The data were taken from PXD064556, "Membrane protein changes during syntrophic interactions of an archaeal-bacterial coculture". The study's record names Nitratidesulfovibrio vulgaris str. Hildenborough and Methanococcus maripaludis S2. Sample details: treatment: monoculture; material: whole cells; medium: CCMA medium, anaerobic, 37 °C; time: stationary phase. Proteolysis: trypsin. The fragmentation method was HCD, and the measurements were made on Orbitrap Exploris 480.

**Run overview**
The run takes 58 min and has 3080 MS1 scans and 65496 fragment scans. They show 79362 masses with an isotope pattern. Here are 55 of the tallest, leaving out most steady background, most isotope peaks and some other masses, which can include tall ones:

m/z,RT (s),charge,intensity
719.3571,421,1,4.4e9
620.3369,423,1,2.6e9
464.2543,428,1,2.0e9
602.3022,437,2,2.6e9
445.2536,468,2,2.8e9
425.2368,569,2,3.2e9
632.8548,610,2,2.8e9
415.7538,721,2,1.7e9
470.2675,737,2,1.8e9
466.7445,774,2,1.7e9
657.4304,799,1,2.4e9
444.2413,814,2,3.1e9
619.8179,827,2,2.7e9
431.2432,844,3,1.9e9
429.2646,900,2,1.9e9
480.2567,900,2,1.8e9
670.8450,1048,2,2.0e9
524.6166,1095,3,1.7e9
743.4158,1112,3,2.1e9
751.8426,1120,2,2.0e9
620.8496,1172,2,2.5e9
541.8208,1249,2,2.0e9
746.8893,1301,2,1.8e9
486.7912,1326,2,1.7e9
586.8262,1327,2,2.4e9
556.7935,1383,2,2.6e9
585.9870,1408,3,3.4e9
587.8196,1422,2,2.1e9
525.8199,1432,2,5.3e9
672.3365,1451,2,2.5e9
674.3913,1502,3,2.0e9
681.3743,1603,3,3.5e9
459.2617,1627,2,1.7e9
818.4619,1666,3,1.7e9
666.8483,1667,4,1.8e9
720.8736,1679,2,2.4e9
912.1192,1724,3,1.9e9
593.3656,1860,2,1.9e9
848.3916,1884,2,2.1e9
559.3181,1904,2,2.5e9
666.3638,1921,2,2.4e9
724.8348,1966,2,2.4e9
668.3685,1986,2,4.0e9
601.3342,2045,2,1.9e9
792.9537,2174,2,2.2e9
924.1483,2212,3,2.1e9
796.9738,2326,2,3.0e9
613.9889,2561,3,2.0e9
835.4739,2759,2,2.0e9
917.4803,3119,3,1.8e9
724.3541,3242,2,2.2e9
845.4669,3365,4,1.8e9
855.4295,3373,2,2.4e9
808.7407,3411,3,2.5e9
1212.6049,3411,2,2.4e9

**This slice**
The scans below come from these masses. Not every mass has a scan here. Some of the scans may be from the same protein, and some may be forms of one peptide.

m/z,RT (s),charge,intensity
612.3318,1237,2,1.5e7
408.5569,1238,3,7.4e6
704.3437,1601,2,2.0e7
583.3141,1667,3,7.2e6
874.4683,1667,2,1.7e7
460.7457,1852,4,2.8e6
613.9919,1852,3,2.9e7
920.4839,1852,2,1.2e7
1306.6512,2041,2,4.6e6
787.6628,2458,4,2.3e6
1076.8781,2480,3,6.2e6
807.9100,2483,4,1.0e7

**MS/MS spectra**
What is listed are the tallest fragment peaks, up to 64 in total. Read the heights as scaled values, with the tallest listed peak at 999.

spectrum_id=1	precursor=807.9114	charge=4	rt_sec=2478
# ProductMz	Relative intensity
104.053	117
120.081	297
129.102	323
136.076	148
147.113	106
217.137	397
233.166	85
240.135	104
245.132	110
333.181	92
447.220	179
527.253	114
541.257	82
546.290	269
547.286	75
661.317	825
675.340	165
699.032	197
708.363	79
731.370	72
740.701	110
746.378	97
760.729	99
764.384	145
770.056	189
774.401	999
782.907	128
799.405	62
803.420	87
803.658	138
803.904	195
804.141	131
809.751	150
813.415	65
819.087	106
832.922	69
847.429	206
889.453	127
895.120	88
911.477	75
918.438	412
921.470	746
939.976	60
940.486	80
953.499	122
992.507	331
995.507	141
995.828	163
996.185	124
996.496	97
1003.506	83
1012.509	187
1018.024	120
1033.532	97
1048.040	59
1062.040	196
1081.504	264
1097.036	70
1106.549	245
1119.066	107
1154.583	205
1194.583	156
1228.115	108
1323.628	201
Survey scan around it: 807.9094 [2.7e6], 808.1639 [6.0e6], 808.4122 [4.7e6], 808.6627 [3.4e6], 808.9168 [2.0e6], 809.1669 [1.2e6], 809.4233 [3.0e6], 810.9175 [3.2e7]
Putative peptide: MITDRVSDYLEKIEKSDVNAFIDVNGEK (firm, 99%)
Protein: Glutamyl-tRNA(Gln) amidotransferase subunit A (gatA, Q6LX43)
Fragment annotation: Imm-M = 104.053; Imm-F = 120.081; y1-H2O = 129.102; Imm-Y = 136.076; y1 = 147.113; a2 = 217.137; b2 = 245.132; y3 = 333.181; y4 = 447.220; b9++ = 541.257; y5 = 546.290; y6 = 661.317; b17+++ = 675.340; b18+++ = 708.363; b19+++ = 746.378; b20+++ = 770.056; y7 = 774.401; b13++ = 782.907; p-NH3++++ = 803.658; p-NH3++++ iso1 = 803.904; b21+++ = 819.087; b14++ = 847.429; y16++ = 889.453; b23+++ = 895.120; b15++ = 911.477; b8 = 918.438; y8 = 921.470; y17++ = 953.499; y9 = 992.507; y26+++ = 995.507; b17-H2O++ = 1003.506; b17++ = 1012.509; y18++ = 1018.024; b18++ = 1062.040; b9 = 1081.504; y10 = 1106.549; b19++ = 1119.066; b20++ = 1154.583; b10 = 1194.583; b21++ = 1228.115; b11 = 1323.628

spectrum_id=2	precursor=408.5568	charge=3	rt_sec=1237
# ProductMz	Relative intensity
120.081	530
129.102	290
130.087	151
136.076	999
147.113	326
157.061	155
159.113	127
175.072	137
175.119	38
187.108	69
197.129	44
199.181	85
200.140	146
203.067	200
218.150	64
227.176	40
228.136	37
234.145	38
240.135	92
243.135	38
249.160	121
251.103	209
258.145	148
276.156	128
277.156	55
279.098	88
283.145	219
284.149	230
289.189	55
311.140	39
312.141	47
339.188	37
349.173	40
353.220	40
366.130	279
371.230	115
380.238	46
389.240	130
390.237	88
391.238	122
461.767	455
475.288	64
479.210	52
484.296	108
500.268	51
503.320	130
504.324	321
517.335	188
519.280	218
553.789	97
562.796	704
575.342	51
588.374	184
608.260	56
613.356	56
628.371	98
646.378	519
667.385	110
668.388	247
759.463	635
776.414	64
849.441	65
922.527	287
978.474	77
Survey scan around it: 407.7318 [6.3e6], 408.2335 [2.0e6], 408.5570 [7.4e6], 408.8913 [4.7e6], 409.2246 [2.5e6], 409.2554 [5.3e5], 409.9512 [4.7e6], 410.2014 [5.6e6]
Putative peptide: VSDYLEKIEK (firm, 99%)
Protein: Glutamyl-tRNA(Gln) amidotransferase subunit A (gatA, Q6LX43)
Fragment annotation: y1-H2O = 129.102; y1-NH3 = 130.087; Imm-Y = 136.076; y1 = 147.113; a2 = 159.113; SD-CO internal = 175.072; b2 = 187.108; SD internal = 203.067; LE internal = 243.135; YL-CO internal = 249.160; DY-CO internal = 251.103; y2-H2O = 258.145; y2 = 276.156; YL internal = 277.156; DY internal = 279.098; SDY internal = 366.130; y3-H2O = 371.230; y6++ = 380.238; y3 = 389.240; y7++ = 461.767; y4 = 517.335; y8++ = 519.280; y9-H2O++ = 553.789; y9++ = 562.796; y5-H2O = 628.371; y5 = 646.378; y6 = 759.463; y7 = 922.527

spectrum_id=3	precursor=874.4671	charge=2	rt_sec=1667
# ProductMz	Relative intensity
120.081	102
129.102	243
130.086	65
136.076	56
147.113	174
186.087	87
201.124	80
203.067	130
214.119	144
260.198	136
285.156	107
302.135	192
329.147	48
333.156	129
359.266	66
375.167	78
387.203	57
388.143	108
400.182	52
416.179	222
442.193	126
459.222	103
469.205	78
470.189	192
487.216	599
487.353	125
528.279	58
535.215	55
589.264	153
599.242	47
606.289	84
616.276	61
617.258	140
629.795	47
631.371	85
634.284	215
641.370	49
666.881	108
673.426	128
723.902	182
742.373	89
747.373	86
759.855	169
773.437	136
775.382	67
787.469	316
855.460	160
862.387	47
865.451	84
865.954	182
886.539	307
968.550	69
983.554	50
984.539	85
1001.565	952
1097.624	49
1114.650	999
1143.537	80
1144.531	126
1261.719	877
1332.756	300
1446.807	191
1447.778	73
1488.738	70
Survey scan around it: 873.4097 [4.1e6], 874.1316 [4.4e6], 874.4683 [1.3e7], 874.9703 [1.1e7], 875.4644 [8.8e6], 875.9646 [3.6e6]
Putative peptide: SDVNAFIDVNGEKVLK (firm, 99%)
Protein: Glutamyl-tRNA(Gln) amidotransferase subunit A (gatA, Q6LX43)
Fragment annotation: Imm-F = 120.081; y1-H2O = 129.102; y1-NH3 = 130.086; y1 = 147.113; NA internal = 186.087; b2 = 203.067; VN internal = 214.119; y2 = 260.198; VNA internal = 285.156; b3 = 302.135; DVN internal = 329.147; NAF internal = 333.156; y3 = 359.266; DVNA internal = 400.182; b4 = 416.179; a5 = 459.222; b5-H2O = 469.205; b5-NH3 = 470.189; b5 = 487.216; a6 = 606.289; b6-H2O = 616.276; b6-NH3 = 617.258; b6 = 634.284; y12++ = 666.881; y6 = 673.426; y13++ = 723.902; b7 = 747.373; y14++ = 773.437; y7 = 787.469; p-NH3++ = 865.954; y8 = 886.539; y9-H2O = 983.554; y9-NH3 = 984.539; y9 = 1001.565; y10-NH3 = 1097.624; y10 = 1114.650; y11 = 1261.719; y12 = 1332.756; y13 = 1446.807; b14 = 1488.738

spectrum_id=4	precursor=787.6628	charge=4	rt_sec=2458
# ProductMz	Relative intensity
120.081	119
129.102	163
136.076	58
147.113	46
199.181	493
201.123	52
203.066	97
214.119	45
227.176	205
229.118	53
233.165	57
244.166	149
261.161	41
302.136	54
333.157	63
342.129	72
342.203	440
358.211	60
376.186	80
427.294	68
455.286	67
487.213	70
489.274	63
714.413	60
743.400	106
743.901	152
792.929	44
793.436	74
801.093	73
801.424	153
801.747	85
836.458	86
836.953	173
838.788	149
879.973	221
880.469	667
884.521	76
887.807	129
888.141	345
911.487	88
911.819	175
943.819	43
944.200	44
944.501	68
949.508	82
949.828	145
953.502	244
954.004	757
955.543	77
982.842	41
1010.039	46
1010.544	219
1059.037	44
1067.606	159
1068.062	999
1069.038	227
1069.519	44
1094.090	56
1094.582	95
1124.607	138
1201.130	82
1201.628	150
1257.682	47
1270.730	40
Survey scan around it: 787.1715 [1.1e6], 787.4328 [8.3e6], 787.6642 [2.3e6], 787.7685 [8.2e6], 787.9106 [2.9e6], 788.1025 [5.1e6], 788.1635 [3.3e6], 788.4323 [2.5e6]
Relative to scan 3, the neutral mass is about 1399.70 Da heavier. Shared peaks include that scan's b2, b3, b5 and y1.
Putative peptide: SDVNAFIDVNGEKVLKEAEELEKNDTLK (good, 90%)
Protein: Glutamyl-tRNA(Gln) amidotransferase subunit A (gatA, Q6LX43)
Fragment annotation: Imm-F = 120.081; y1-H2O = 129.102; y1 = 147.113; b2 = 203.066; b3 = 302.136; b5 = 487.213; y21+++ = 801.093; b15++ = 801.424; y22+++ = 838.788; y15++ = 879.973; y23+++ = 887.807; y23+++ iso1 = 888.141; y24+++ = 911.487; y24+++ iso1 = 911.819; y25+++ = 949.508; y19++ = 1094.090; y21++ = 1201.130; y21++ iso1 = 1201.628; y22++ = 1257.682
Another precursor seems to contribute: LLDLFSSVSEGEKAGLSGVLNPK, charge 3, m/z 787.43; its peaks: b2 = 227.176; y2 = 244.166; b3 = 342.203; y3 = 358.211; b4 = 455.286; y7 = 714.413; y9 = 884.521

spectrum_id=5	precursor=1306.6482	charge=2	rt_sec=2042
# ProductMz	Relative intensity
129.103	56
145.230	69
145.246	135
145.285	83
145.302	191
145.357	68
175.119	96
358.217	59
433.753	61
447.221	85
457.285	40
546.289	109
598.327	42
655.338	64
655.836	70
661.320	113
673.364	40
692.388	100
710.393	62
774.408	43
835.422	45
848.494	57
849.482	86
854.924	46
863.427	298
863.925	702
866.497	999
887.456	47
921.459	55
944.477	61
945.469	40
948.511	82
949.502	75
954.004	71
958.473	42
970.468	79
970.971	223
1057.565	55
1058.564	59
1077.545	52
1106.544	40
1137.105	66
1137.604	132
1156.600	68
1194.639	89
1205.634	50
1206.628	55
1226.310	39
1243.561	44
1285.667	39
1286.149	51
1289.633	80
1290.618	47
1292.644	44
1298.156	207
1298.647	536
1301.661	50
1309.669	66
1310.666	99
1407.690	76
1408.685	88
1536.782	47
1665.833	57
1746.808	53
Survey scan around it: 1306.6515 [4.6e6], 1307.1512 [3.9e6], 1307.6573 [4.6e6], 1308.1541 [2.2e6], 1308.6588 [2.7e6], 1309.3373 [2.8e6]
Against scan 1, this peptide measures about 616.33 Da lighter. Shared peaks include scan 1's y4, y5, y6, y7, y8 and y10.
Putative peptide: VSDYLEKIEKSDVNAFIDVNGEK (good, 90%)
Protein: Glutamyl-tRNA(Gln) amidotransferase subunit A (gatA, Q6LX43)
Fragment annotation: y1-H2O = 129.103; y4 = 447.221; y5 = 546.289; y6 = 661.320; y7 = 774.408; b7 = 835.422; y8 = 921.459; y17-H2O++ = 944.477; b8 = 948.511; b9 = 1077.545; y10 = 1106.544; b10 = 1205.634; b10 iso1 = 1206.628; p-NH3++ = 1298.156; p-NH3++ iso1 = 1298.647; b12 = 1407.690; b12 iso1 = 1408.685
Another precursor seems to contribute: LIMVTDVDGIMDDVNDPSTLHRR, charge 2, m/z 1306.64; its peaks: y1 = 175.119; b3 = 358.217; b4 = 457.285; b6 = 673.364; y7 = 866.497; b8 = 887.456; b10 = 1057.565; y10 = 1194.639; y11 = 1309.669

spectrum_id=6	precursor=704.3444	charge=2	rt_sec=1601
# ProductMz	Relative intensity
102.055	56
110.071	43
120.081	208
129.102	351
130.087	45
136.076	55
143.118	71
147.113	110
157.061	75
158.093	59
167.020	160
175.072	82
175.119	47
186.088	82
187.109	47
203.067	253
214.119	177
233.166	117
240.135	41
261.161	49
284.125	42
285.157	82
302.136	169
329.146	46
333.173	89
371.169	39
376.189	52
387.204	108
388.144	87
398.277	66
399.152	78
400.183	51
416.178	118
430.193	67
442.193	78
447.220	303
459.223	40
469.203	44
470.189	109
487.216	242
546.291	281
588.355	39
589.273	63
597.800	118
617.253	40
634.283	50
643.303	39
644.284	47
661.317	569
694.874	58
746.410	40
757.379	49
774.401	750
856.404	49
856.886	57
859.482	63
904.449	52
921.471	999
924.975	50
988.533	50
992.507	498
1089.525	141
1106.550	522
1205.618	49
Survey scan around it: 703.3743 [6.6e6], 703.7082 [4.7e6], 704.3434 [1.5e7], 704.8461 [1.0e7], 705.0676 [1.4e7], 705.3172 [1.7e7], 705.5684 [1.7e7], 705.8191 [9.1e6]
Relative to scan 3, the neutral mass is about 340.25 Da lighter. Recurring here: scan 3's b2, b3, b4, b5, b6 and y1. Moved by the same mass: that scan's y7 to 447.220 (y4 here), y8 to 546.291 (y5 here), y9 to 661.317 (y6 here), y10 to 774.401 (y7 here), y11 to 921.471 (y8 here).
Putative peptide: SDVNAFIDVNGEK (firm, 99%)
Protein: Glutamyl-tRNA(Gln) amidotransferase subunit A (gatA, Q6LX43)
Fragment annotation: Imm-E = 102.055; Imm-F = 120.081; y1-H2O = 129.102; y1-NH3 = 130.087; y1 = 147.113; NA-CO internal = 158.093; a2 = 175.072; NA internal = 186.088; b2 = 203.067; VN internal = 214.119; FI-CO internal = 233.166; FI internal = 261.161; b3-H2O = 284.125; VNA internal = 285.157; b3 = 302.136; DVN internal = 329.146; FID internal = 376.189; b4-NH3 = 399.152; DVNA internal = 400.183; b4 = 416.178; y4-NH3 = 430.193; y4 = 447.220; a5 = 459.223; b5-H2O = 469.203; b5-NH3 = 470.189; b5 = 487.216; y5 = 546.291; b6-NH3 = 617.253; b6 = 634.283; y6-H2O = 643.303; y6-NH3 = 644.284; y6 = 661.317; y7-NH3 = 757.379; y7 = 774.401; y8-NH3 = 904.449; y8 = 921.471; y9 = 992.507; y10-NH3 = 1089.525; y10 = 1106.550; y11 = 1205.618

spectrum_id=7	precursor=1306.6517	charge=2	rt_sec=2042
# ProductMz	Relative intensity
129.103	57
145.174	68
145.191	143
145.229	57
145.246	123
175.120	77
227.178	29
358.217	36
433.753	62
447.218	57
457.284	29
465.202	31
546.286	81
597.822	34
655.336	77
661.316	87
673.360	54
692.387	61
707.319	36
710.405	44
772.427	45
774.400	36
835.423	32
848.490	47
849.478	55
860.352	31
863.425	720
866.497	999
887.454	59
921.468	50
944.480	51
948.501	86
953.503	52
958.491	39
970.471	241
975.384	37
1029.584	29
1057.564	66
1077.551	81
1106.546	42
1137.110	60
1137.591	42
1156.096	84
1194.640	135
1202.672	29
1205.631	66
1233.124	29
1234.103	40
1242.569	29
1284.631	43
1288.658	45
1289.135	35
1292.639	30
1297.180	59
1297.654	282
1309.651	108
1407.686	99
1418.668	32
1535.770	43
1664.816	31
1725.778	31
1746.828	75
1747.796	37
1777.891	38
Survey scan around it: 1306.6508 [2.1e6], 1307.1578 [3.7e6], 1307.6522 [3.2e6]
The same precursor as scan 5 and at about the same time. The peaks in common include scan 5's b10, b12, y4, y5, y6, y7, y8 and y10.
Putative peptide: VSDYLEKIEKSDVNAFIDVNGEK (good, 90%)
Protein: Glutamyl-tRNA(Gln) amidotransferase subunit A (gatA, Q6LX43)
Fragment annotation: y1-H2O = 129.103; y4 = 447.218; b4 = 465.202; y5 = 546.286; y6 = 661.316; b6 = 707.319; y7 = 774.400; b7 = 835.423; y8 = 921.468; y17-H2O++ = 944.480; b8 = 948.501; y17++ = 953.503; b9 = 1077.551; y10 = 1106.546; y20++ = 1156.096; b10 = 1205.631; p-H2O++ = 1297.654; b12 = 1407.686; y14 = 1535.770; y15 = 1664.816; y16 = 1777.891
Another precursor seems to contribute: LIMVTDVDGIMDDVNDPSTLHRR, charge 2, m/z 1306.64; its peaks: y1 = 175.120; b3 = 358.217; b4 = 457.284; b6 = 673.360; b7 = 772.427; y7 = 866.497; b8 = 887.454; b10 = 1057.564; y10 = 1194.640

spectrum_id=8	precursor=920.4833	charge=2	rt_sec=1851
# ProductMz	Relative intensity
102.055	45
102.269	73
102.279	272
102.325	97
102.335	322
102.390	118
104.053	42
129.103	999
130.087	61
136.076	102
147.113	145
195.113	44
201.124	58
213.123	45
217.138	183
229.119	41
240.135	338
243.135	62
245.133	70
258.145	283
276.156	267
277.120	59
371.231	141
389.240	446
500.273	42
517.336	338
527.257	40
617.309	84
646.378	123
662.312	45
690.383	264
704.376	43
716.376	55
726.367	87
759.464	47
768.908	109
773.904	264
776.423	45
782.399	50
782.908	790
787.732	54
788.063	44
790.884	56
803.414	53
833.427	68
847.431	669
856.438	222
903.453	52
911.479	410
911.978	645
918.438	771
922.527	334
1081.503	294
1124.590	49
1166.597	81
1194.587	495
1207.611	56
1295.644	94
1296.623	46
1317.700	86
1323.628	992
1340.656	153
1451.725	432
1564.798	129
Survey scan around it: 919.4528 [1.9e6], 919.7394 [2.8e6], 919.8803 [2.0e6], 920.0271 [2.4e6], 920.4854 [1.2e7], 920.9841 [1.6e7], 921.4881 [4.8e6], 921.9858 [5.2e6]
Compared with scan 2, this peptide measures about 616.30 Da heavier. Recurring here: scan 2's y1, y2, y3, y4, y5, y6 and y7. Shifted by that mass: that scan's b2 to 803.414 (b7 here).
Putative peptide: MITDRVSDYLEKIEK (firm, 99%)
Protein: Glutamyl-tRNA(Gln) amidotransferase subunit A (gatA, Q6LX43)
Fragment annotation: Imm-E = 102.055; Imm-M = 104.053; y1-H2O = 129.103; y1-NH3 = 130.087; Imm-Y = 136.076; y1 = 147.113; a2 = 217.138; LE internal = 243.135; b2 = 245.133; y2-H2O = 258.145; y2 = 276.156; y3-H2O = 371.231; y3 = 389.240; EKIE internal = 500.273; y4 = 517.336; b5 = 617.309; y5 = 646.378; b11++ = 662.312; y11++ = 690.383; b6 = 716.376; b12++ = 726.367; y6 = 759.464; b13-H2O++ = 773.904; b13++ = 782.908; b7 = 803.414; b14++ = 847.431; p-H2O++ = 911.479; p-NH3++ = 911.978; b8 = 918.438; y7 = 922.527; b9 = 1081.503; y9 = 1124.590; a10 = 1166.597; b10 = 1194.587; b11 = 1323.628; b12 = 1451.725; b13 = 1564.798

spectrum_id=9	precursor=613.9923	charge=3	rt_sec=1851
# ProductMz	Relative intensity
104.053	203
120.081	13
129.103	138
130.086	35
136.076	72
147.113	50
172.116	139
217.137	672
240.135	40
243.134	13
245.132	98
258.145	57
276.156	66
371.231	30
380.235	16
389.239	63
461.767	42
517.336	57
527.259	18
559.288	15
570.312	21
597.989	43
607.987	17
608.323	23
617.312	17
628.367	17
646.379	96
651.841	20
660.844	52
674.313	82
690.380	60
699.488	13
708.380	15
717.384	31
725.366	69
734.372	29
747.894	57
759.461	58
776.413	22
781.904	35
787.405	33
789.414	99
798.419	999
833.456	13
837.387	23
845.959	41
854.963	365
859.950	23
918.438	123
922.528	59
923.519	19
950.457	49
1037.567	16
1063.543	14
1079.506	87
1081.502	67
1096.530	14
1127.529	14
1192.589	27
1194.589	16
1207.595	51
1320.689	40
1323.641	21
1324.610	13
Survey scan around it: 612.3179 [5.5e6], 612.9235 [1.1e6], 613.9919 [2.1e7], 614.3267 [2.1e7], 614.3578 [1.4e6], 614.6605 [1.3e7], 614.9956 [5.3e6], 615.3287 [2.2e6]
Same neutral mass as scan 8, in a different charge state and at about the same time. Recurring here: scan 8's y1, y2, y3, y4, y5, y6, y7 and y11++.
Putative peptide: MITDRVSDYLEKIEK (firm, 99%)
Protein: Glutamyl-tRNA(Gln) amidotransferase subunit A (gatA, Q6LX43)
Fragment annotation: Imm-M = 104.053; y1-H2O = 129.103; y1-NH3 = 130.086; Imm-Y = 136.076; y1 = 147.113; a2 = 217.137; LE internal = 243.134; b2 = 245.132; y2-H2O = 258.145; y2 = 276.156; y3-H2O = 371.231; y6++ = 380.235; y3 = 389.239; y7++ = 461.767; y4 = 517.336; y14+++ = 570.312; p-H2O+++ = 607.987; p-H2O+++ iso1 = 608.323; b5 = 617.312; y5-H2O = 628.367; y5 = 646.379; y11++ = 690.380; y12++ = 747.894; y6 = 759.461; y13-H2O++ = 789.414; y13++ = 798.419; y14-H2O++ = 845.959; y14++ = 854.963; b8 = 918.438; y7 = 922.528; b9 = 1081.502; b10 = 1194.589

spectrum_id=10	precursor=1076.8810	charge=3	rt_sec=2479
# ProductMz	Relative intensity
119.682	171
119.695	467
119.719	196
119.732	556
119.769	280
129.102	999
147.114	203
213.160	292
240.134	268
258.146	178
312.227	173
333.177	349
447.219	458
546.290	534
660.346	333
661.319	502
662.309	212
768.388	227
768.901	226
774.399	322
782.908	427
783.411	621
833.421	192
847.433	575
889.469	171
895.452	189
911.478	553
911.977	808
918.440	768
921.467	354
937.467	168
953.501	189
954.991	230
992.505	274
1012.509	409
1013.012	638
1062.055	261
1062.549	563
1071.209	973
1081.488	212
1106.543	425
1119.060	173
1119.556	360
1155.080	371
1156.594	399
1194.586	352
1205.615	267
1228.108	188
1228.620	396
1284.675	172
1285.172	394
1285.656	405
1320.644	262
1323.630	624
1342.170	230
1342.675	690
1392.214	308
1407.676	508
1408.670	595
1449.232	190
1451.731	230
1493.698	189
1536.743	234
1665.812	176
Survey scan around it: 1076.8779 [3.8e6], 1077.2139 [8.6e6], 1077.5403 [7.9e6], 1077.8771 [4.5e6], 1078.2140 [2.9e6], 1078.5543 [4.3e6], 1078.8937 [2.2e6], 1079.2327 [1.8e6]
Same neutral mass as scan 1, in a different charge state and at about the same time. Recurring here: that scan's y5, y6, y7, y8, y9, y10, y16++ and y17++.
Putative peptide: MITDRVSDYLEKIEKSDVNAFIDVNGEK (firm, 99%)
Protein: Glutamyl-tRNA(Gln) amidotransferase subunit A (gatA, Q6LX43)
Fragment annotation: y1-H2O = 129.102; y1 = 147.114; y2-H2O = 258.146; y3 = 333.177; y4 = 447.219; y5 = 546.290; y6 = 661.319; b11++ = 662.309; y14++ = 768.388; y7 = 774.399; b13++ = 782.908; b13++ iso1 = 783.411; b14++ = 847.433; y16++ = 889.469; b15++ = 911.478; b15++ iso1 = 911.977; b8 = 918.440; y8 = 921.467; y17++ = 953.501; b16++ = 954.991; y9 = 992.505; b17++ = 1012.509; b17++ iso1 = 1013.012; b18++ = 1062.055; b18++ iso1 = 1062.549; p-NH3+++ = 1071.209; b9 = 1081.488; y10 = 1106.543; b19++ = 1119.060; b19++ iso1 = 1119.556; b10 = 1194.586; y11 = 1205.615; b21++ = 1228.108; b21++ iso1 = 1228.620; b22++ = 1284.675; b22++ iso1 = 1285.172; y12 = 1320.644; b11 = 1323.630; b23++ = 1342.170; b23++ iso1 = 1342.675; y13 = 1407.676; y13 iso1 = 1408.670; b12 = 1451.731

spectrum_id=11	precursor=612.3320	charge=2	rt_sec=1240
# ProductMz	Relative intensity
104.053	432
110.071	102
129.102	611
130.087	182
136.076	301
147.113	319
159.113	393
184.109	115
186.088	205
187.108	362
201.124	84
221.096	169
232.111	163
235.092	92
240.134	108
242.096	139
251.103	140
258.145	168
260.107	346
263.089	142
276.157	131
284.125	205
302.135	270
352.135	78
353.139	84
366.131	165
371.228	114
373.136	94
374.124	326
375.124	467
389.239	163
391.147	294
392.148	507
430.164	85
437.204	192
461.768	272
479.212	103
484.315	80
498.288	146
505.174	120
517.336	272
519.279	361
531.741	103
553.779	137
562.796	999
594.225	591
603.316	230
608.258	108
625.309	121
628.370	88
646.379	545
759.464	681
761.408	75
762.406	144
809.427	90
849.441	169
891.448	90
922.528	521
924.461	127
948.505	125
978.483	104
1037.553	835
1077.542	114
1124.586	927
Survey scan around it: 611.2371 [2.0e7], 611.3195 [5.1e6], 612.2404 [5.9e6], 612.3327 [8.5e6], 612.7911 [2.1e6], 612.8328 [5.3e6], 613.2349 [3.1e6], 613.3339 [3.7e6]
The same neutral mass as scan 2, at another charge and at about the same time. The peaks in common include scan 2's y3, y4, y5, y6, y7, y7++, y8++ and y9++.
Putative peptide: VSDYLEKIEK (firm, 99%)
Protein: Glutamyl-tRNA(Gln) amidotransferase subunit A (gatA, Q6LX43)
Fragment annotation: y1-H2O = 129.102; y1-NH3 = 130.087; Imm-Y = 136.076; y1 = 147.113; a2 = 159.113; b2 = 187.108; y2-H2O = 258.145; y2 = 276.157; b3-H2O = 284.125; b3 = 302.135; SDY internal = 366.131; y3-H2O = 371.228; y3 = 389.239; y7++ = 461.768; SDYL internal = 479.212; LEKI internal = 484.315; y4 = 517.336; y8++ = 519.279; y9++ = 562.796; y5-H2O = 628.370; y5 = 646.379; y6 = 759.464; y7 = 922.528; b8 = 948.505; y8 = 1037.553; b9 = 1077.542; y9 = 1124.586

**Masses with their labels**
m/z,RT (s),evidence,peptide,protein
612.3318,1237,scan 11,VSDYLEKIEK,gatA
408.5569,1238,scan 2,VSDYLEKIEK,gatA
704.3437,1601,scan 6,SDVNAFIDVNGEK,gatA
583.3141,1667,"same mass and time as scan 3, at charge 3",SDVNAFIDVNGEKVLK,gatA
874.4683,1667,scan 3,SDVNAFIDVNGEKVLK,gatA
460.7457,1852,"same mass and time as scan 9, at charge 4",MITDRVSDYLEKIEK,gatA
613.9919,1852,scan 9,MITDRVSDYLEKIEK,gatA
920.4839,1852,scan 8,MITDRVSDYLEKIEK,gatA
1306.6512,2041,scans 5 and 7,VSDYLEKIEKSDVNAFIDVNGEK,gatA
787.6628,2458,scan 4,SDVNAFIDVNGEKVLKEAEELEKNDTLK,gatA
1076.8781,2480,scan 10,MITDRVSDYLEKIEKSDVNAFIDVNGEK,gatA
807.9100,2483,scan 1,MITDRVSDYLEKIEKSDVNAFIDVNGEK,gatA

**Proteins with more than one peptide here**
- Scans 1, 2, 3, 4, 5, 6, 7, 8, 9, 10 and 11: 7 peptides of Glutamyl-tRNA(Gln) amidotransferase subunit A (gatA, Q6LX43). These scans cover residues 1-43 of its 431 residues.